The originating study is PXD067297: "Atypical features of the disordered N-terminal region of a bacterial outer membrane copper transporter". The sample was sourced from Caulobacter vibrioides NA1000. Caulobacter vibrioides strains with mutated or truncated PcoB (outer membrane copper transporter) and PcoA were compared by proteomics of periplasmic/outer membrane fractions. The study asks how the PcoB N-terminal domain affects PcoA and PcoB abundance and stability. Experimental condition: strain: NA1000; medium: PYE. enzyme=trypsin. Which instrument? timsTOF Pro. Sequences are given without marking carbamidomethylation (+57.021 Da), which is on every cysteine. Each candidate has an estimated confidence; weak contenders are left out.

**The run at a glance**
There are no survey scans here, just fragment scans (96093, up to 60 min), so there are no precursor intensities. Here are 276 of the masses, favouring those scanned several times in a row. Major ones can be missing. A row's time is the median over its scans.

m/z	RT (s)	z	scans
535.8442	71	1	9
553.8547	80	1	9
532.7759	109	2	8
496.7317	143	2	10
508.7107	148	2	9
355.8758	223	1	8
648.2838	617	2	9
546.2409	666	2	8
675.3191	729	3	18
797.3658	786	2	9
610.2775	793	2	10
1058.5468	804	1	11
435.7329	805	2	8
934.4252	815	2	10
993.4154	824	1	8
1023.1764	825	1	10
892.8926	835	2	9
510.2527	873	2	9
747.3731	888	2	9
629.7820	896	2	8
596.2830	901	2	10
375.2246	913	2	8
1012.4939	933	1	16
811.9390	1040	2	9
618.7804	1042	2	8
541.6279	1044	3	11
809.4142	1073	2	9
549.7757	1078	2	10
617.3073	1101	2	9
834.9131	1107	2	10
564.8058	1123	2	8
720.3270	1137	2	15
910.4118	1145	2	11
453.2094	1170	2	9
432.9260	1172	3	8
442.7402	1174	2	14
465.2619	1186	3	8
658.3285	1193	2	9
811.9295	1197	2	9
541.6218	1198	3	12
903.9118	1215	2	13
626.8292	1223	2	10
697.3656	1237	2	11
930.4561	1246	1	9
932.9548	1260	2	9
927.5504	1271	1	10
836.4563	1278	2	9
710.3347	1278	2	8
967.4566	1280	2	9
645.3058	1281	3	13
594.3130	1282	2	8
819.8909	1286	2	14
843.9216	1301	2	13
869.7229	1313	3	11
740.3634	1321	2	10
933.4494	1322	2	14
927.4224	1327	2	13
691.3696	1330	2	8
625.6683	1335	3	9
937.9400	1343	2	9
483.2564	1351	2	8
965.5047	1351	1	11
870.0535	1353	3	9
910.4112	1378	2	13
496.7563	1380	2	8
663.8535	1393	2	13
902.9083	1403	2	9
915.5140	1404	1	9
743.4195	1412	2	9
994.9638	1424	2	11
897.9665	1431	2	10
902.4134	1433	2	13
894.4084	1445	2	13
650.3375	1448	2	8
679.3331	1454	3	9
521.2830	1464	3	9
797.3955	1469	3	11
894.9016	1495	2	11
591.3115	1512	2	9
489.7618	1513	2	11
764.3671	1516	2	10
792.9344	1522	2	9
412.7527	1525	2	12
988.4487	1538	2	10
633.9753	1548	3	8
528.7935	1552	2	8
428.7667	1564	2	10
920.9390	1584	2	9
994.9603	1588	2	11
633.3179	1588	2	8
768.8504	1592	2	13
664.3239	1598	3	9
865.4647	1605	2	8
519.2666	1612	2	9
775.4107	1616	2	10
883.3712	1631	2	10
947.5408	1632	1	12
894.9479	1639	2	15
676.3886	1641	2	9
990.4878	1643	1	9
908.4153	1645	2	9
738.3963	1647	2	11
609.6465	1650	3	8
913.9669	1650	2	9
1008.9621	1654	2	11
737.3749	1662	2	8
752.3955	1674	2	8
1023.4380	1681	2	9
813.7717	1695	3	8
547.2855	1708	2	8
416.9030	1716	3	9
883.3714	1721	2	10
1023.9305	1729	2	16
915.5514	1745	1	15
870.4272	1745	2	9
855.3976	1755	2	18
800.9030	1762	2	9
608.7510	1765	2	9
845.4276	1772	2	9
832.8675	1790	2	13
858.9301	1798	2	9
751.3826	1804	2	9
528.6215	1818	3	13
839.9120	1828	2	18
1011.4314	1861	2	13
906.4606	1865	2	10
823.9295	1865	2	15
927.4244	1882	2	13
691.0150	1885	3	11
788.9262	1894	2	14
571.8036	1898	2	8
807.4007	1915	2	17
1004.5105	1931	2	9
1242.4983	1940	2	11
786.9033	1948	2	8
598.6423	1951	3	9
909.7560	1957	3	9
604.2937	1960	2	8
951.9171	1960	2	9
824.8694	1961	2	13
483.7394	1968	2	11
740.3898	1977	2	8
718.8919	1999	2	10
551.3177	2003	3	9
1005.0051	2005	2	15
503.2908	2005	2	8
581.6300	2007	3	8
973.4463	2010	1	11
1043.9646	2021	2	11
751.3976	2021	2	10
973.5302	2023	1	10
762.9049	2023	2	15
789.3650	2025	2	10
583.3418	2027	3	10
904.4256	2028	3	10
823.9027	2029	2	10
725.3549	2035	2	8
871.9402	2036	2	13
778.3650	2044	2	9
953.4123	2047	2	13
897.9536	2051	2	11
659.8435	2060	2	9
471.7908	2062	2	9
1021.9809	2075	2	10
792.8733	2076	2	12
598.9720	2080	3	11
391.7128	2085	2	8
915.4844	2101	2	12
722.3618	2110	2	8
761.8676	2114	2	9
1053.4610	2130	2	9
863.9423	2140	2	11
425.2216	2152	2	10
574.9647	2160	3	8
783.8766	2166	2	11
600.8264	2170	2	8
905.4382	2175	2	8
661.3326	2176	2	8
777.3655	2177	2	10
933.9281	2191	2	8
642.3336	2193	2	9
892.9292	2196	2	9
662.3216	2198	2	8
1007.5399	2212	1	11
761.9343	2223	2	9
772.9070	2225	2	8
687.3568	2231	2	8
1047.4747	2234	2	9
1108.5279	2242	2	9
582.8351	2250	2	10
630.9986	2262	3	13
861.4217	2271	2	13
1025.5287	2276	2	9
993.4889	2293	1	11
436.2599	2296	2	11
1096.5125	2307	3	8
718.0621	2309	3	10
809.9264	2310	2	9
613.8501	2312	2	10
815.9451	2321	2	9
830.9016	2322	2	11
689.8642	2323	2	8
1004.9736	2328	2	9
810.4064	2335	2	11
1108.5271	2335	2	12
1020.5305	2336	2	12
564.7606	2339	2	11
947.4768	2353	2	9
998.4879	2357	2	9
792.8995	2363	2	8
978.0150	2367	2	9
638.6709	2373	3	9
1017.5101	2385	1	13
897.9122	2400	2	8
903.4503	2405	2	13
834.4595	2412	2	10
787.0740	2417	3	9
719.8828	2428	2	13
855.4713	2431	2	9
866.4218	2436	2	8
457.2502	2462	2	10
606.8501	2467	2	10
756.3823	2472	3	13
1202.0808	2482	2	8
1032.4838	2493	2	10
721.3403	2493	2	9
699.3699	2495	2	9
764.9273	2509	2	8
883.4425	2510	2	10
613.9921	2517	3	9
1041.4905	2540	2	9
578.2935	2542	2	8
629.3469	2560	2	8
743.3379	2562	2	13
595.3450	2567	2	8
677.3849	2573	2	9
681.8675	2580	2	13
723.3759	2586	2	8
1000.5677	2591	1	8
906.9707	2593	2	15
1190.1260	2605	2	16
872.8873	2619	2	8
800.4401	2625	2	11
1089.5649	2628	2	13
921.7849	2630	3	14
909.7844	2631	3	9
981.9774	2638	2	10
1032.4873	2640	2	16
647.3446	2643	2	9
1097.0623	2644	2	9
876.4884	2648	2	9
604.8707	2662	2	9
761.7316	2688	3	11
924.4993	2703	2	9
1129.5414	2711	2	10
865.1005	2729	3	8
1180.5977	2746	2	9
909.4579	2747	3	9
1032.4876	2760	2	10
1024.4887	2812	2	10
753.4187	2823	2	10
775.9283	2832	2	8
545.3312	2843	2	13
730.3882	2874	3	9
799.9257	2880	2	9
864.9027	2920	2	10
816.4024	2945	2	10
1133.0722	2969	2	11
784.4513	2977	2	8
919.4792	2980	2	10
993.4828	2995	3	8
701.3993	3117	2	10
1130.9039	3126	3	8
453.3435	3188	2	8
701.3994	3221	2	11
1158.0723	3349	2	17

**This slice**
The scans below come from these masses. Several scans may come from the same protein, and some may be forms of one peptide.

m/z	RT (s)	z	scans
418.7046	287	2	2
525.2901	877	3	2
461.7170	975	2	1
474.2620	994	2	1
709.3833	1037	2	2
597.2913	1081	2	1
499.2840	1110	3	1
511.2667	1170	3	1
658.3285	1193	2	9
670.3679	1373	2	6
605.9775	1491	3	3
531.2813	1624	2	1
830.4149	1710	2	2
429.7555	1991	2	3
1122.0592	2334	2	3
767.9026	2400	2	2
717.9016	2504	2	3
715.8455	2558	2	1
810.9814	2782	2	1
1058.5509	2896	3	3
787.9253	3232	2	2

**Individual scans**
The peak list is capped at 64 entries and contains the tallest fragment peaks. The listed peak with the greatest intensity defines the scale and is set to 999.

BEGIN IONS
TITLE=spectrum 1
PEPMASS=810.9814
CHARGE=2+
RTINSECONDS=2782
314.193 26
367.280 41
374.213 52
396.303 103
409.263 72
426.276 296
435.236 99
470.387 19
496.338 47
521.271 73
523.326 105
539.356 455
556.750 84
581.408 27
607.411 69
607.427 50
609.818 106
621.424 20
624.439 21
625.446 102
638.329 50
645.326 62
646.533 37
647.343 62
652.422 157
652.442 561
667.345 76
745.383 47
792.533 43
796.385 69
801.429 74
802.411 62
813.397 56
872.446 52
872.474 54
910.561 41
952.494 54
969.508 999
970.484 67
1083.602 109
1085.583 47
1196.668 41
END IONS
Peak annotations:
- y3 +AQR, 374.213
- y6 +AEA, 645.326
- y8 +GV, 801.429
- y9 +A, 872.446
- y10 +P, 969.508
- b5, 426.276
- b6 +L, 539.356
- b7 +L, 652.442
- y10-NH3, 952.494
- a7, 624.439
Putative peptide: LLAGALLPAGVAEAAQR 90%
Source protein: AtzE family amidohydrolase (CCNA_02696, A0A0H3CAH9)

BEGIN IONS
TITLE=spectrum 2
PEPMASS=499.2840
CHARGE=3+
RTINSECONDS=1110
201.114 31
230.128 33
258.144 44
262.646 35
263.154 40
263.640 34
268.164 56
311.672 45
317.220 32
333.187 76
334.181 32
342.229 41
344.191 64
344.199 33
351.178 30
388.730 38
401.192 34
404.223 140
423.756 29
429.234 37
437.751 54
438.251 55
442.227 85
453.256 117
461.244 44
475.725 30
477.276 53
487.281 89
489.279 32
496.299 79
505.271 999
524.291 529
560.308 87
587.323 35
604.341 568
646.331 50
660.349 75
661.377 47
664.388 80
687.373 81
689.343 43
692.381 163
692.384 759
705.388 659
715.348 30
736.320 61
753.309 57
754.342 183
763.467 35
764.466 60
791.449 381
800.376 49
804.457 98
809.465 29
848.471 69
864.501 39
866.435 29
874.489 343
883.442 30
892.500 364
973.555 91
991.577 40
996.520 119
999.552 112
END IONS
Peak annotations:
- y3 +GTR, 333.187
- y4 +A, 404.223
- y5 +T, 505.271
- y6 +V, 604.341
- y7 +T, 705.388
- y8 +V, 804.457
- y9 2+ +A, 438.251
- b4, 453.256
- b5 +A, 524.291
- b5 2+, 262.646
- b7 +PA, 692.384
- b8 +V, 791.449
- b9 +T, 892.500
- b10 +V, 991.577
- y7-H2O, 687.373
- y7-H2O 2+, 344.191
- b9-H2O, 874.489
- b9-H2O 2+, 437.751
- b10-H2O, 973.555
- b10-H2O 2+, 487.281
- a5, 496.299
- a7, 664.388
- a9, 864.501
- int(PAV), 268.164
Putative peptide: RPAQAPAVTVTAGTR 99%
Source protein: Iron-regulated outer membrane virulence protein (CCNA_01196, A0A0H3C8V7)

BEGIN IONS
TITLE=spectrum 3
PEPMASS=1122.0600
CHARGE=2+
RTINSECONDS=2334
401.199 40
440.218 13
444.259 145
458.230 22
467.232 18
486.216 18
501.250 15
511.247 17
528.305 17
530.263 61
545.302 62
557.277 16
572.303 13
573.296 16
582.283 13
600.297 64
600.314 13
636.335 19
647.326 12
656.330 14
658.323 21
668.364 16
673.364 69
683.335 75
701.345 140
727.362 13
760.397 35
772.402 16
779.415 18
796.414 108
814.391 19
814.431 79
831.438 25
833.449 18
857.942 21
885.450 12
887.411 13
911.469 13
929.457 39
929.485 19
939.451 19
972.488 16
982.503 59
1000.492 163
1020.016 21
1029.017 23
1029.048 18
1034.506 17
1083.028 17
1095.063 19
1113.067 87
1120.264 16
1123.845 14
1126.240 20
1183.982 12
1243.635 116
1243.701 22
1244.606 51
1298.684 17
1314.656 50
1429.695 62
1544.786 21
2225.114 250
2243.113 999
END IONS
Peak annotations:
- y4, 444.259
- y5 +T, 545.302
- y7 +GA, 673.364
- y8 +S, 760.397
- y9 +A, 831.438
- y13, 1243.635
- y14 +A, 1314.656
- y15 +D, 1429.695
- y18 2+ +ATL, 857.942
- y21 2+ +TGA, 972.488
- y22 2+ +L, 1029.017
- b4, 401.199
- b5 +G, 458.230
- b7 +AA, 600.297
- b8 +T, 701.345
- b9 +L, 814.431
- b10 +D, 929.457
- b11 +A, 1000.492
- y7-NH3, 656.330
- y9-NH3, 814.391
- y22-H2O 2+, 1020.016
- b5-H2O, 440.218
- b6-H2O, 511.247
- b7-H2O, 582.283
- b8-H2O, 683.335
- b9-H2O, 796.414
- b11-H2O, 982.503
- a7, 572.303
- precursor-H2O 2+, 1113.067
- precursor, 2243.113
Putative peptide: DALTGAATLDAPISDASGATPTAR 99%
Source protein: Iron-regulated outer membrane virulence protein (CCNA_01196, A0A0H3C8V7)

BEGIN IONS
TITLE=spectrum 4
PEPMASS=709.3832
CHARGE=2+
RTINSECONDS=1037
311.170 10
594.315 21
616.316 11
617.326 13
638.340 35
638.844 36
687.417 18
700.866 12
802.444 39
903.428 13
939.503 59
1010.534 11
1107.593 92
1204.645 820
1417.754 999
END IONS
Peak annotations:
- y6, 687.417
- y7 +D, 802.444
- y8 +H, 939.503
- y9 +A, 1010.534
- y10 +P, 1107.593
- y11 +P, 1204.645
- y12 2+ +A, 638.340
- b4, 311.170
- b7 +PAH, 616.316
- b10 +DAT, 903.428
- y11-NH3 2+, 594.315
- precursor-NH3 2+, 700.866
- precursor, 1417.754
- y12 2+ isotope, 638.844
Putative peptide: AAAPPAHDATLVQR 99%
Source protein: AtzE family amidohydrolase (CCNA_02696, A0A0H3CAH9)

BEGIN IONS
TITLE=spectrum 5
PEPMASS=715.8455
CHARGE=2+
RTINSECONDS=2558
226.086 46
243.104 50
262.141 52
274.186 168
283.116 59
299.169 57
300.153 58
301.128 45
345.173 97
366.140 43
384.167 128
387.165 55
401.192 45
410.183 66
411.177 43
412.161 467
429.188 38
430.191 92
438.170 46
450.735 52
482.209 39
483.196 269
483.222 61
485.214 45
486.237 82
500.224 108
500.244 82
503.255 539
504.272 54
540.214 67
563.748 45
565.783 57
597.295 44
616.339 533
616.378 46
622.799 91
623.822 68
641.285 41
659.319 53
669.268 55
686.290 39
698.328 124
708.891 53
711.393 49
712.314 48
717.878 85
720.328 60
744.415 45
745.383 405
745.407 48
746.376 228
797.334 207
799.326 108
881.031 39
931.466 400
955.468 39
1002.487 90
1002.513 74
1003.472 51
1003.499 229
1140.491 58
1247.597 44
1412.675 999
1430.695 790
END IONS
Peak annotations:
- y2 +VR, 274.186
- y5 +GGD, 503.255
- y6 +L, 616.339
- y7 +E, 745.383
- y8 +W, 931.466
- y9 +A, 1002.513
- b3 +QGG, 243.104
- b4 +W, 429.188
- b5 +A, 500.224
- y5-NH3, 486.237
- b3-NH3, 226.086
- b4-H2O, 411.177
- b4-NH3, 412.161
- b5-H2O, 482.209
- b5-NH3, 483.196
- b6-NH3, 669.268
- b7-H2O, 797.334
- a4, 401.192
- int(ELG), 300.153
- int(GGW), 301.128
- int(AWE), 387.165
Putative peptide: QGGWAWELGGDVR 99%
Source protein: Iron-regulated outer membrane virulence protein (CCNA_01196, A0A0H3C8V7)

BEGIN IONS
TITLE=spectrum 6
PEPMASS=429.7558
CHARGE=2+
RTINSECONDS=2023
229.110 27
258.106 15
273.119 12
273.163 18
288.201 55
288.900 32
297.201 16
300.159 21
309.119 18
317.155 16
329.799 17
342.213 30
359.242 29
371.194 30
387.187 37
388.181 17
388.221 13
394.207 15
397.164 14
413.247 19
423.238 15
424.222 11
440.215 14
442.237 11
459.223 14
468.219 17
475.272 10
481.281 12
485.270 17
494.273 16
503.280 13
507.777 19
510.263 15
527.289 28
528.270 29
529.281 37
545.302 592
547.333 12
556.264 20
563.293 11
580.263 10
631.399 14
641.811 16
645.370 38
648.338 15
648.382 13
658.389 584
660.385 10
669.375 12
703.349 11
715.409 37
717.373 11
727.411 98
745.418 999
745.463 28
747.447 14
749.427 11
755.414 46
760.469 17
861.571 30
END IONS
Peak annotations:
- y2 +LR, 288.201
- y3 +A, 359.242
- y5 +DA, 545.302
- y6 +L, 658.389
- y7 +S, 745.418
- y3-NH3, 342.213
- y4-NH3, 413.247
- y5-H2O, 527.289
- y5-NH3, 528.270
- y7-H2O, 727.411
- int(DAA), 258.106
- int(LDAA), 371.194
- int(SLDA), 387.187
Putative peptide: LSLDAALR 99%
Source protein: Iron-regulated outer membrane virulence protein (CCNA_01196, A0A0H3C8V7)

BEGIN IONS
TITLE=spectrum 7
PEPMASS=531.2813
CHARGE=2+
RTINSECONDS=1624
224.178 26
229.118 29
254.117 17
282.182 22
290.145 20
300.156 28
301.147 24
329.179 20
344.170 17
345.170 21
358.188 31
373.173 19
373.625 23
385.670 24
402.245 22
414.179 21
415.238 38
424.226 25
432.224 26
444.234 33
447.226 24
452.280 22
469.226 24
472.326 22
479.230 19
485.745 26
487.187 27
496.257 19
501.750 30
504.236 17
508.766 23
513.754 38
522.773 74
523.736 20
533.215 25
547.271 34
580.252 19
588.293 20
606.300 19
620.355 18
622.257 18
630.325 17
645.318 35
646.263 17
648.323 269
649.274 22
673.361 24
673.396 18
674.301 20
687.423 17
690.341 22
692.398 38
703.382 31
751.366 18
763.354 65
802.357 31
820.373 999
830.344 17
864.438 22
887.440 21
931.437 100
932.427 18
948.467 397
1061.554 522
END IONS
Peak annotations:
- y4, 648.323
- y5 +D, 763.354
- y6 +G, 820.373
- y7 +K, 948.467
- b7, 887.440
- y2-NH3, 344.170
- y5-H2O 2+, 373.173
- y6-H2O, 802.357
- y7-NH3, 931.437
- b2-H2O, 224.178
- b3-NH3, 282.182
- precursor, 1061.554
- int(KGD), 301.147
Putative peptide: LKGDTWWR 99%
Source protein: Iron-regulated outer membrane virulence protein (CCNA_01196, A0A0H3C8V7)

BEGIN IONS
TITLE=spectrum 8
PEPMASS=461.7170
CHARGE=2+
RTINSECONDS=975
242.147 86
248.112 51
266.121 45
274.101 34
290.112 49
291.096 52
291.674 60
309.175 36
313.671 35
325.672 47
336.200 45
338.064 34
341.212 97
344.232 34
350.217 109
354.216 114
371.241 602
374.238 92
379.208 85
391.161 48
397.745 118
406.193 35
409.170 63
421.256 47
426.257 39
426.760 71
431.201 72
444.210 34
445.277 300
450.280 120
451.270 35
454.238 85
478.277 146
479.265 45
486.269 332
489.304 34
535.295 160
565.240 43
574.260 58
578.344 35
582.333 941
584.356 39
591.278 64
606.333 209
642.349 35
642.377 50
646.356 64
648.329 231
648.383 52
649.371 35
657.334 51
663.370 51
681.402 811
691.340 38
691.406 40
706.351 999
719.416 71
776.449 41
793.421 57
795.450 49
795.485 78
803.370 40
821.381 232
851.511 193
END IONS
Peak annotations:
- y3 +PVR, 371.241
- y4 +D, 486.269
- y6 +GY, 706.351
- y7 +D, 821.381
- b3 +TDG, 274.101
- y3-NH3, 354.216
- y7-H2O, 803.370
Putative peptide: TDGYDPVR 99%
Source protein: Iron-regulated outer membrane virulence protein (CCNA_01196, A0A0H3C8V7)
Probable second peptide in the scan: AGIVHAGIGK, charge 2, m/z 461.78; its peaks: y4 374.238, y5 445.277, b5 478.277, y6 582.333, b7 606.333, y7 681.402, b8 719.416, y9 851.511

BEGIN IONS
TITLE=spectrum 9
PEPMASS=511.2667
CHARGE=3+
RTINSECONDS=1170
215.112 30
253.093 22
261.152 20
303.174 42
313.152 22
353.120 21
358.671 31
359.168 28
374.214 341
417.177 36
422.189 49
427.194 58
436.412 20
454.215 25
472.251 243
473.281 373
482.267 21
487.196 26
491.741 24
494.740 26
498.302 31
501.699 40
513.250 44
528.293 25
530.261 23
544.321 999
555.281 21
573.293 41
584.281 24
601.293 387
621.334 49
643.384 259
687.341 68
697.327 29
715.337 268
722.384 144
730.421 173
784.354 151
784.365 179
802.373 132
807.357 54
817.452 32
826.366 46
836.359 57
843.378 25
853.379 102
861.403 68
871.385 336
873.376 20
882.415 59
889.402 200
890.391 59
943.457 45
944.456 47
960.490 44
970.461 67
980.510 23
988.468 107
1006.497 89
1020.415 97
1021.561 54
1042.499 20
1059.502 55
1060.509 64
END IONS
Peak annotations:
- y3 +AGR, 303.174
- y4 +A, 374.214
- y5 +V, 473.281
- y6 +A, 544.321
- y7 +V, 643.384
- y8 +S, 730.421
- y9 +S, 817.452
- b3 +RSD, 359.168
- b4 +L, 472.251
- b5 +E, 601.293
- b6 +N, 715.337
- b7 +S, 802.373
- b8 +S, 889.402
- b9 +V, 988.468
- b9 2+, 494.740
- b10 +A, 1059.502
- b10 2+, 530.261
- y2-NH3, 215.112
- b6-H2O, 697.327
- b7-H2O, 784.354
- b8-H2O, 871.385
- b9-H2O, 970.461
- a6, 687.341
- a8, 861.403
- b10 isotope, 1060.509
Putative peptide: RSDLENSSVAVAAGR 99%
Source protein: Iron-regulated outer membrane virulence protein (CCNA_01196, A0A0H3C8V7)

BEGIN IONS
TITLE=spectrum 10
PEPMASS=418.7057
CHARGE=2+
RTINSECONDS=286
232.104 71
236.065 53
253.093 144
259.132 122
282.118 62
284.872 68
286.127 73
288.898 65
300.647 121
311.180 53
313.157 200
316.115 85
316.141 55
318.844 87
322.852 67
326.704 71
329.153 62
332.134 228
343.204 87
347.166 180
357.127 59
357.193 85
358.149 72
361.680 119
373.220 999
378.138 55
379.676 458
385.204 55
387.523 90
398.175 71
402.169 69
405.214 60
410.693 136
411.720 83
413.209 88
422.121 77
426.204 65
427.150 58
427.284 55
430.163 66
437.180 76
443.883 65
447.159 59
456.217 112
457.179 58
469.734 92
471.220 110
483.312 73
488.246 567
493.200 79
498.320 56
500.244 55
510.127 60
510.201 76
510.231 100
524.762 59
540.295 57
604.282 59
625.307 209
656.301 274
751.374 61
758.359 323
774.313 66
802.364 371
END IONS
Peak annotations:
- y3 +PTR, 373.220
- y4 +D, 488.246
- y5 +H, 625.307
- y5 2+, 313.157
- y6 2+ +P, 361.680
- y4-NH3, 471.220
- b3-NH3, 332.134
- b4-NH3, 447.159
Putative peptide: NPHDPTR 95%
Source protein: AtzE family amidohydrolase (CCNA_02696, A0A0H3CAH9)

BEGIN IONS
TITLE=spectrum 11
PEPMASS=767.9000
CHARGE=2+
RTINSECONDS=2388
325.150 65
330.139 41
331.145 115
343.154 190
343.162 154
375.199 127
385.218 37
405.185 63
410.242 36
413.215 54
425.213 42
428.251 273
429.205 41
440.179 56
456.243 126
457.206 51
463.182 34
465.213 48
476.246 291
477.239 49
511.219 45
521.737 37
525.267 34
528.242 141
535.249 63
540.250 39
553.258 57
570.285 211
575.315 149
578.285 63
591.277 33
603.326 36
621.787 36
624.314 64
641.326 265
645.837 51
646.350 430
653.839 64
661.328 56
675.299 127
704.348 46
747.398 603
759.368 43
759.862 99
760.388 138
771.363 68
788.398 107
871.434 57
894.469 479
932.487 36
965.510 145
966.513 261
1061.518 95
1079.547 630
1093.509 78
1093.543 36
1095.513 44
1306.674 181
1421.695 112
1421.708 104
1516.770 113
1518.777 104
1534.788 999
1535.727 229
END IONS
Peak annotations:
- y3 +EAR, 375.199
- y4 +T, 476.246
- y5 +V, 575.315
- y6 +A, 646.350
- y7 +T, 747.398
- y8 +F, 894.469
- y9 +A, 965.510
- y10 +N, 1079.547
- y13 +GGI, 1306.674
- y13 2+, 653.839
- y14 +D, 1421.708
- b4, 343.162
- b5 +I, 456.243
- b6 +N, 570.285
- b7 +A, 641.326
- b8 +F, 788.398
- b4-H2O, 325.150
- b6-NH3, 553.258
- b8-NH3, 771.363
- b9-H2O, 871.434
- a5, 428.251
- precursor, 1534.788
Putative peptide: LDGGINAFTAVTEAR 65%; LDGGINAFTAVTAER 25%

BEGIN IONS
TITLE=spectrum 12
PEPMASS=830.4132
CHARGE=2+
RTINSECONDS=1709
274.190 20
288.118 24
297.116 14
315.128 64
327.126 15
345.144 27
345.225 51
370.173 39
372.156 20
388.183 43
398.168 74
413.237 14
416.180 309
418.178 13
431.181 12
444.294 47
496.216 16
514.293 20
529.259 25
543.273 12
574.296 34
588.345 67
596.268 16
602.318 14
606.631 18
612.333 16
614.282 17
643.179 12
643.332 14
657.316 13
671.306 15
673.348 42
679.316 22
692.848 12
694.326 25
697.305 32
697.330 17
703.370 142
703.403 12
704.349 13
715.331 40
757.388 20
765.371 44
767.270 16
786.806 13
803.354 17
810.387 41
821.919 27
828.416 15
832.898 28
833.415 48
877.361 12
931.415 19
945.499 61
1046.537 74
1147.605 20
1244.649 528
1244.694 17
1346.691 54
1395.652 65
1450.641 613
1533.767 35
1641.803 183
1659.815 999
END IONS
Peak annotations:
- y2 +VR, 274.190
- y3 +A, 345.225
- y4 +V, 444.294
- y6 +GS, 588.345
- y7 +D, 703.370
- y9 +LE, 945.499
- y10 +T, 1046.537
- y11 +T, 1147.605
- y11 2+, 574.296
- y12 +P, 1244.649
- y13 2+ +T, 673.348
- b4, 315.128
- b5 +T, 416.180
- b7 +PT, 614.282
- b8 +T, 715.331
- b9 +L, 828.416
- y5-NH3, 514.293
- y15-H2O 2+, 757.388
- b4-H2O, 297.116
- b5-H2O, 398.168
- b7-H2O, 596.268
- b8-H2O, 697.305
- b9-H2O, 810.387
- a5, 388.183
- precursor, 1659.815
- int(ADT), 288.118
- int(PTTL), 413.237
Putative peptide: GAADTPTTLEDGSVAVR 99%
Source protein: Iron-regulated outer membrane virulence protein (CCNA_01196, A0A0H3C8V7)

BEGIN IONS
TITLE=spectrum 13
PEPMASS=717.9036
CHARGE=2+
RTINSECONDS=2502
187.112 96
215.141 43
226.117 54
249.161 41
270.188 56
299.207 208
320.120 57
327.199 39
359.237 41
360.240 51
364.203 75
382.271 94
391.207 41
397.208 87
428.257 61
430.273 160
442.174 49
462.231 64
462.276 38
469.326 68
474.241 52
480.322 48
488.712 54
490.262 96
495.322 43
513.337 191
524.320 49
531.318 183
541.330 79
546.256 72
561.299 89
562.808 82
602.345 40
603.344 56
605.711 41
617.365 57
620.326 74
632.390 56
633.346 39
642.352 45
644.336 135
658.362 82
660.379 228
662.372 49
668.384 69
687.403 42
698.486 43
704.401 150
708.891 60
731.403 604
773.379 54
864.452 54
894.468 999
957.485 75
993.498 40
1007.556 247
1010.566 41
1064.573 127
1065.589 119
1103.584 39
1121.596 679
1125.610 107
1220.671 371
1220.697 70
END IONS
Peak annotations:
- y3 +LAR, 359.237
- y4 +A, 430.273
- y5 +T, 531.318
- y6 +E, 660.379
- y7 +A, 731.403
- y8 +Y, 894.468
- y9 +L, 1007.556
- y10 +G, 1064.573
- y11 +G, 1121.596
- y11 2+, 561.299
- y12 +V, 1220.671
- b2 +TL, 215.141
- b5 +VGG, 428.257
- b6 +L, 541.330
- b7 +Y, 704.401
- y6-H2O, 642.352
- y11-H2O, 1103.584
- y13-H2O 2+, 658.362
- a6, 513.337
- precursor-H2O 2+, 708.891
Putative peptide: TLVGGLYAETALAR 99%
Source protein: Iron-regulated outer membrane virulence protein (CCNA_01196, A0A0H3C8V7)

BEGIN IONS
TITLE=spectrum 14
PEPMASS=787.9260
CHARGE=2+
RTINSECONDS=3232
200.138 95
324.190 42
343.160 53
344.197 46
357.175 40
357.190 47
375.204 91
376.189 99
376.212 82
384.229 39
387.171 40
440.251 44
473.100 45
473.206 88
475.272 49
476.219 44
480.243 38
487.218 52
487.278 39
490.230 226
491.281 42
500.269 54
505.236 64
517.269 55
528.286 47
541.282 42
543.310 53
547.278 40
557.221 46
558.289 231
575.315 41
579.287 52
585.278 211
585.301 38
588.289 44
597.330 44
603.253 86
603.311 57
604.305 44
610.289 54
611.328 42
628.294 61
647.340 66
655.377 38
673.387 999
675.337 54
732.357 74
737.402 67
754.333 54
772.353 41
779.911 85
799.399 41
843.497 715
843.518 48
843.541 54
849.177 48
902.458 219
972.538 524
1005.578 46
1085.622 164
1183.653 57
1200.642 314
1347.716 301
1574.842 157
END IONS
Peak annotations:
- y7, 673.387
- y9 +GL, 843.497
- y10 +E, 972.538
- y11 +L, 1085.622
- y11 2+, 543.310
- y12 +D, 1200.642
- y13 +F, 1347.716
- b3 +NLF, 375.204
- b4 +D, 490.230
- b5 +L, 603.311
- b6 +E, 732.357
- b8 +GL, 902.458
- y4-H2O, 344.197
- y7-H2O, 655.377
- b3-H2O, 357.190
- b4-NH3, 473.206
- b5-H2O, 585.301
- b7-NH3, 772.353
- a2, 200.138
- a5, 575.315
- precursor, 1574.842
- int(LFD), 376.189
- int(PTLAG), 440.251
Putative peptide: NLFDLEGLPTLAGSK 90%
Source protein: AtzE family amidohydrolase (CCNA_02696, A0A0H3CAH9)

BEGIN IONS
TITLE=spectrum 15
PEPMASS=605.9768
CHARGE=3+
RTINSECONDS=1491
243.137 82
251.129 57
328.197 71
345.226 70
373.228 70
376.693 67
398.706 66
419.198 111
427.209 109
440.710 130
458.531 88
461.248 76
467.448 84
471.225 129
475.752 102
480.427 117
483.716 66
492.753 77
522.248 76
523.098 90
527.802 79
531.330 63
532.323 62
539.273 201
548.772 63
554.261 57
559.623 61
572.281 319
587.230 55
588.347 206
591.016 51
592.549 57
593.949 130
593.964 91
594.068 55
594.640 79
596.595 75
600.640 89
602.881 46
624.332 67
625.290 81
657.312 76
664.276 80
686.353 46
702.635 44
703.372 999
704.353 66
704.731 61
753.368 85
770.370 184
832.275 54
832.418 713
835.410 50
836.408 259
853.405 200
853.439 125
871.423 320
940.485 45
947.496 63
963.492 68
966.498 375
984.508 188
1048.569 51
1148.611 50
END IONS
Compared with scan 12, the neutral mass is about 156.10 Da heavier. Shared peaks include scan 12's y3, y6 and y7. Moved by the same mass: that scan's b4 to 471.225 (b5 here), b5 to 572.281 (b6 here), b7 to 770.370 (b8 here), b8 to 871.423 (b9 here), b9 to 984.508 (b10 here).
Peak annotations:
- y3 +AVR, 345.226
- y5 +SV, 531.330
- y6 +G, 588.347
- y7 +D, 703.372
- y8 +E, 832.418
- b5, 471.225
- b6 +T, 572.281
- b8 +PT, 770.370
- b9 +T, 871.423
- b10 +L, 984.508
- b10 2+, 492.753
- y3-NH3, 328.197
- y7-NH3, 686.353
- b6-H2O, 554.261
- b8-H2O 2+, 376.693
- b9-H2O, 853.405
- b9-H2O 2+, 427.209
- b10-H2O, 966.498
- b11-NH3 2+, 548.772
- int(PTTLED), 657.312
Putative peptide: RGAADTPTTLEDGSVAVR 99%
Source protein: Iron-regulated outer membrane virulence protein (CCNA_01196, A0A0H3C8V7)

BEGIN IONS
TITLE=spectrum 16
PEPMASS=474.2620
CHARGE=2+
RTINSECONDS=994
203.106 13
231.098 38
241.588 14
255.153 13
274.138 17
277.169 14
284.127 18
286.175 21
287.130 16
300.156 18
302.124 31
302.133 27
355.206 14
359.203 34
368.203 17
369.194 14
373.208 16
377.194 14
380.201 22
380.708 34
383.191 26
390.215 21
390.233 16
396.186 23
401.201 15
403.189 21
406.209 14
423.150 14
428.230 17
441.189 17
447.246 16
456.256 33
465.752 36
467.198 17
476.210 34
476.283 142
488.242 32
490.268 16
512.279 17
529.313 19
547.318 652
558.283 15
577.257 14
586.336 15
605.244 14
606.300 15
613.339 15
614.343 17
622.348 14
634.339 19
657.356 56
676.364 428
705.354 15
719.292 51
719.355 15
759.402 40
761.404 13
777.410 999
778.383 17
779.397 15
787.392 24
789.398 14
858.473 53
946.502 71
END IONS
Peak annotations:
- y4, 476.283
- y5 +A, 547.318
- y6 +E, 676.364
- y7 +T, 777.410
- b4, 401.201
- y5-H2O, 529.313
- y7-H2O, 759.402
- y7-H2O 2+, 380.201
- y8-H2O, 858.473
- b4-H2O, 383.191
- a4, 373.208
- precursor-NH3 2+, 465.752
- int(TE), 231.098
- int(ATL), 286.175
- int(TEA), 302.133
Putative peptide: AVTEATLSR 99%
Source protein: AtzE family amidohydrolase (CCNA_02696, A0A0H3CAH9)

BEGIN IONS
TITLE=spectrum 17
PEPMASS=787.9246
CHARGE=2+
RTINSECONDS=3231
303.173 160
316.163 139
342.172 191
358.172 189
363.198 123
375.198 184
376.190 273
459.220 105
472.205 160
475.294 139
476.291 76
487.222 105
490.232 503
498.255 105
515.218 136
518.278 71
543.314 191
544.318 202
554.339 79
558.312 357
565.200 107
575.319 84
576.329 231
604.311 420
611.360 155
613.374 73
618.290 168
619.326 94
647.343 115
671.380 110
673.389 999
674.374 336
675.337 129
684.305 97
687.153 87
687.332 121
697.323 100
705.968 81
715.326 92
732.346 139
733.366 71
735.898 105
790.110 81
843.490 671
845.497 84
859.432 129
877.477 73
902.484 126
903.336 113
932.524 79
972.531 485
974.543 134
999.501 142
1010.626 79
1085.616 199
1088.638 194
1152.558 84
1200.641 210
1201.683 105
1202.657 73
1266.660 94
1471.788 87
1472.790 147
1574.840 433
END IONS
The same precursor as scan 14 and at about the same time. Shared peaks include that scan's b4, b6, y7, y9, y10, y11, y11 2+ and y12.
Peak annotations:
- y5, 475.294
- y6 +T, 576.329
- y7 +P, 673.389
- y9 +GL, 843.490
- y10 +E, 972.531
- y11 +L, 1085.616
- y11 2+, 543.314
- y12 +D, 1200.641
- y13 2+ +F, 674.374
- b3 +NLF, 375.198
- b4 +D, 490.232
- b6 +LE, 732.346
- b9 +GLP, 999.501
- b3-NH3, 358.172
- b6-NH3, 715.326
- b12-H2O, 1266.660
- precursor, 1574.840
Putative peptide: NLFDLEGLPTLAGSK 99%
Source protein: AtzE family amidohydrolase (CCNA_02696, A0A0H3CAH9)

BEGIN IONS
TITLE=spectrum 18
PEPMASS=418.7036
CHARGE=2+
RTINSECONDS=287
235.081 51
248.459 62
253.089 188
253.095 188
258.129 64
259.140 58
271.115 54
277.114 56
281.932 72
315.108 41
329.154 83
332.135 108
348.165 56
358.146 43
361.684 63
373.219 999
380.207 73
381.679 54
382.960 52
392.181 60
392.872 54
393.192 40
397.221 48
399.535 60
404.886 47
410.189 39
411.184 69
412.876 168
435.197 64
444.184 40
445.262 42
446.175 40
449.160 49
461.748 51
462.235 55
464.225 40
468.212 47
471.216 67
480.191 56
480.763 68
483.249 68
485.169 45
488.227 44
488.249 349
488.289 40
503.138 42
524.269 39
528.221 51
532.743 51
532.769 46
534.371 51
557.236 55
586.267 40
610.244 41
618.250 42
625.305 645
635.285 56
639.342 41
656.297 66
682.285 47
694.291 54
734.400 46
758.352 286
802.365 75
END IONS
The same precursor as scan 10 and at about the same time. The peaks in common include that scan's y3, y4, y5 and y6 2+.
Peak annotations:
- y3 +PTR, 373.219
- y4 +D, 488.249
- y5 +H, 625.305
- y6 2+ +P, 361.684
- y2-NH3, 259.140
- y4-NH3, 471.216
- b3-NH3, 332.135
- b4-H2O, 446.175
- precursor-NH3 2+, 410.189
- int(HD), 253.095
Putative peptide: NPHDPTR 98%
Source protein: AtzE family amidohydrolase (CCNA_02696, A0A0H3CAH9)

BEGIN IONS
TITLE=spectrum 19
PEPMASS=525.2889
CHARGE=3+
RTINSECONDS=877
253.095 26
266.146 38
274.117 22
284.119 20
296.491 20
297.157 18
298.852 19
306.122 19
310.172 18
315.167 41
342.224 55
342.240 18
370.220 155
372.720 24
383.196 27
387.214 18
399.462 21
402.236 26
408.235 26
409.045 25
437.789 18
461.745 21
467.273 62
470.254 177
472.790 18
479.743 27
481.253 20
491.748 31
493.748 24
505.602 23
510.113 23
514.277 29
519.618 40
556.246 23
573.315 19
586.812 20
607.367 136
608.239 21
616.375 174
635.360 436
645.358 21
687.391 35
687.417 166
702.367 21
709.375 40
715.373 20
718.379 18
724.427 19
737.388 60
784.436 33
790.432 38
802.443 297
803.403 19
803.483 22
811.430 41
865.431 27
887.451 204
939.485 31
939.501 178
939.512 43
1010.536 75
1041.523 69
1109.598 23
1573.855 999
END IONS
Relative to scan 4, the neutral mass is about 156.09 Da heavier. Recurring here: that scan's y6, y7, y8 and y9. Shifted by that mass: scan 4's b4 to 467.273 (b5 here).
Peak annotations:
- y5, 616.375
- y6 +A, 687.417
- y7 +D, 802.443
- y8 +H, 939.501
- y8 2+, 470.254
- y9 +A, 1010.536
- y14 2+, 709.375
- b4, 370.220
- b5 +P, 467.273
- b7 +PA, 635.360
- b9 +HD, 887.451
- b10 2+ +A, 479.743
- b12 2+ +TL, 586.812
- y7-H2O, 784.436
- y8-NH3 2+, 461.745
- b11-H2O, 1041.523
- a4, 342.224
- a7, 607.367
- precursor-NH3 3+, 519.618
- precursor, 1573.855
- int(HD), 253.095
Putative peptide: RAAAPPAHDATLVQR 99%
Source protein: AtzE family amidohydrolase (CCNA_02696, A0A0H3CAH9)

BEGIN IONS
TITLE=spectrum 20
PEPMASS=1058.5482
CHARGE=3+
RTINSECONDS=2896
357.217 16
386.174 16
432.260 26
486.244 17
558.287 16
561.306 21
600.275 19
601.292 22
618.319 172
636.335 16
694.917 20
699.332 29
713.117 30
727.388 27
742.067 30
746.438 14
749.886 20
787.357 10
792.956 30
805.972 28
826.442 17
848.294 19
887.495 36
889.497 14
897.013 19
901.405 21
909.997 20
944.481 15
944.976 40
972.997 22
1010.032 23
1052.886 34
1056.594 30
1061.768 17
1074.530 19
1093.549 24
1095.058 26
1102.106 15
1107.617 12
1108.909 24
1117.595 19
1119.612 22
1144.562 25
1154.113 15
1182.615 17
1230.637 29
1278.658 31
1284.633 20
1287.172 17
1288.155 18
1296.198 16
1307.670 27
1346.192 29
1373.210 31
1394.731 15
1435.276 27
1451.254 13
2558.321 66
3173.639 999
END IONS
Peak annotations:
- y4, 432.260
- y5 +E, 561.306
- y6 +G, 618.319
- y9 +GLV, 887.495
- y11 +ET, 1117.595
- y19 2+, 1010.032
- y21 2+ +AL, 1102.106
- y27 2+, 1394.731
- b4, 386.174
- b21 2+, 1093.549
- b25 2+, 1278.658
- y6-NH3, 601.292
- precursor-NH3 3+, 1052.886
- precursor, 3173.639
Putative peptide: VGNDVTEANAALKPETLYGLETGLVGEGTVR 90%
Source protein: Iron-regulated outer membrane virulence protein (CCNA_01196, A0A0H3C8V7)

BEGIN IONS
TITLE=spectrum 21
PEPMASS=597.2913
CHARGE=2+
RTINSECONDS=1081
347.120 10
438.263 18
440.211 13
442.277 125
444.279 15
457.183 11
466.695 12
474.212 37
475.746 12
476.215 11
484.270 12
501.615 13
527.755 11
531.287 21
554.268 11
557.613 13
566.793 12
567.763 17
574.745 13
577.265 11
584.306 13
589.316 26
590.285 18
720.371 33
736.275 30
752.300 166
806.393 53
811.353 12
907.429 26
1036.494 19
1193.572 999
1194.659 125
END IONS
Peak annotations:
- y4, 442.277
- y6 +YD, 720.371
- b4, 474.212
- b6 +YD, 752.300
- b4-NH3, 457.183
- precursor, 1193.572
Putative peptide: RAMDYDPAVR 60%; other 40%
Source protein: AtzE family amidohydrolase (CCNA_02696, A0A0H3CAH9), if the peptide is right

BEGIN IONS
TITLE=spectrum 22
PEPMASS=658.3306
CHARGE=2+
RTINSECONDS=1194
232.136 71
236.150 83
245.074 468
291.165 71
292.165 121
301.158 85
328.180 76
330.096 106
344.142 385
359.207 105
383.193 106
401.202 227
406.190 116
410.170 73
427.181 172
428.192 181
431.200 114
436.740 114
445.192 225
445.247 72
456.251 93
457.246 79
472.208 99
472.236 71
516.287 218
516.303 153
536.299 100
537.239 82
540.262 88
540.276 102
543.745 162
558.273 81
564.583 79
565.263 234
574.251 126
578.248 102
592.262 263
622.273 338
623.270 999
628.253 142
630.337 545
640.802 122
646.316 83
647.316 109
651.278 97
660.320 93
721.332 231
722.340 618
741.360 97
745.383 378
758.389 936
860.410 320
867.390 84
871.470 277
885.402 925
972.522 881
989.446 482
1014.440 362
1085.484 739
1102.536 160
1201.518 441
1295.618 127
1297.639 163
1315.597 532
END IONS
Peak annotations:
- y4, 445.247
- y5 +A, 516.287
- y6 +N, 630.337
- y7 +Q, 758.389
- y8 +L, 871.470
- y9 +T, 972.522
- y10 2+ +V, 536.299
- b2 +DE, 245.074
- b3 +V, 344.142
- b4 +T, 445.192
- b5 +L, 558.273
- y7-NH3, 741.360
- b4-H2O, 427.181
- b5-H2O, 540.262
Putative peptide: DEVTLQNAQAAR 99%
Source protein: AtzE family amidohydrolase (CCNA_02696, A0A0H3CAH9)
Probable second peptide in the scan: LDAEYVSEDGSK, charge 2, m/z 656.80; its peaks: y3 291.165, y4 406.190, b5 592.262, y7 721.332

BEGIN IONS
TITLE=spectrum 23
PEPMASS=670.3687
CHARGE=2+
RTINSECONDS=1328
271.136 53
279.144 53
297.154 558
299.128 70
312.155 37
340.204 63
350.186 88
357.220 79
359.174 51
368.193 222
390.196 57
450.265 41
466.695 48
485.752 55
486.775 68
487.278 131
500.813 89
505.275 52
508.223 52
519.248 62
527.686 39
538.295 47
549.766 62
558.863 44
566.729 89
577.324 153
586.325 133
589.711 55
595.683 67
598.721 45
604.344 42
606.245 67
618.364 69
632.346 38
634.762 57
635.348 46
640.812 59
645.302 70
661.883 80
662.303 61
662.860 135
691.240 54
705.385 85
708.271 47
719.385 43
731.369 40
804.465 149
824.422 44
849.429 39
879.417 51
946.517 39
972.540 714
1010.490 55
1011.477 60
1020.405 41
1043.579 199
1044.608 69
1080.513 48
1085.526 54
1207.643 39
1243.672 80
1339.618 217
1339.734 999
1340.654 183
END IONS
Compared with scan 2, this peptide measures about 156.11 Da lighter. Shared peaks include scan 2's y5, y6, y7 and y8. Moved by the same mass: scan 2's b4 to 297.154 (b3 here), b5 to 368.193 (b4 here), b8 to 635.348 (b7 here).
Peak annotations:
- y5, 505.275
- y6 +V, 604.344
- y7 +T, 705.385
- y8 +V, 804.465
- y10 +PA, 972.540
- y10 2+, 486.775
- y11 +A, 1043.579
- y12 2+ +Q, 586.325
- b3 +PAQ, 297.154
- b4 +A, 368.193
- b7 +PAV, 635.348
- y12-H2O 2+, 577.324
- b3-H2O, 279.144
- b4-H2O, 350.186
- b6-NH3, 519.248
- b8-NH3, 719.385
- precursor, 1339.734
Putative peptide: PAQAPAVTVTAGTR 99%
Source protein: Iron-regulated outer membrane virulence protein (CCNA_01196, A0A0H3C8V7)

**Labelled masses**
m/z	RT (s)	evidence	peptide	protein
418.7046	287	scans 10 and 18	NPHDPTR	AtzE family amidohydrolase (A0A0H3CAH9)
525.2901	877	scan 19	RAAAPPAHDATLVQR	AtzE family amidohydrolase (A0A0H3CAH9)
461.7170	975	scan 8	TDGYDPVR	Iron-regulated outer membrane virulence protein (A0A0H3C8V7)
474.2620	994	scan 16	AVTEATLSR	AtzE family amidohydrolase (A0A0H3CAH9)
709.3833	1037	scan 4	AAAPPAHDATLVQR	AtzE family amidohydrolase (A0A0H3CAH9)
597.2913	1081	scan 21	RAMDYDPAVR (uncertain)	AtzE family amidohydrolase (A0A0H3CAH9), if the peptide is right
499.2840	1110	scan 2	RPAQAPAVTVTAGTR	Iron-regulated outer membrane virulence protein (A0A0H3C8V7)
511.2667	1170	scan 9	RSDLENSSVAVAAGR	Iron-regulated outer membrane virulence protein (A0A0H3C8V7)
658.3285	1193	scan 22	DEVTLQNAQAAR	AtzE family amidohydrolase (A0A0H3CAH9)
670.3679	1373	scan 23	PAQAPAVTVTAGTR	Iron-regulated outer membrane virulence protein (A0A0H3C8V7)
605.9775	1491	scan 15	RGAADTPTTLEDGSVAVR	Iron-regulated outer membrane virulence protein (A0A0H3C8V7)
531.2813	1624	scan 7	LKGDTWWR	Iron-regulated outer membrane virulence protein (A0A0H3C8V7)
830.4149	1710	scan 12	GAADTPTTLEDGSVAVR	Iron-regulated outer membrane virulence protein (A0A0H3C8V7)
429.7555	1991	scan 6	LSLDAALR	Iron-regulated outer membrane virulence protein (A0A0H3C8V7)
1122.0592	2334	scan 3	DALTGAATLDAPISDASGATPTAR	Iron-regulated outer membrane virulence protein (A0A0H3C8V7)
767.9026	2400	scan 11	LDGGINAFTAVTEAR (uncertain)	-
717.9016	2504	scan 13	TLVGGLYAETALAR	Iron-regulated outer membrane virulence protein (A0A0H3C8V7)
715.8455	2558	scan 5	QGGWAWELGGDVR	Iron-regulated outer membrane virulence protein (A0A0H3C8V7)
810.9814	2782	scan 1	LLAGALLPAGVAEAAQR	AtzE family amidohydrolase (A0A0H3CAH9)
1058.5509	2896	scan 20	VGNDVTEANAALKPETLYGLETGLVGEGTVR	Iron-regulated outer membrane virulence protein (A0A0H3C8V7)
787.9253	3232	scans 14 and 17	NLFDLEGLPTLAGSK	AtzE family amidohydrolase (A0A0H3CAH9)

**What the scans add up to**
- Scans 1, 4, 10, 14, 16, 17, 18, 19 and 22: 7 peptides of AtzE family amidohydrolase (CCNA_02696, A0A0H3CAH9). These scans cover residues 22-30, 78-92, 95-109, 142-148, 291-302 and 336-352 of its 464 residues. Scan 21 may belong here too.
- Scans 2, 3, 5, 6, 7, 8, 9, 12, 13, 15, 20 and 23: 12 peptides of Iron-regulated outer membrane virulence protein (CCNA_01196, A0A0H3C8V7). These scans cover residues 180-187, 191-208, 262-276, 303-315, 342-355, 380-403, 410-417, 438-468, 558-572 and 579-586 of its 659 residues.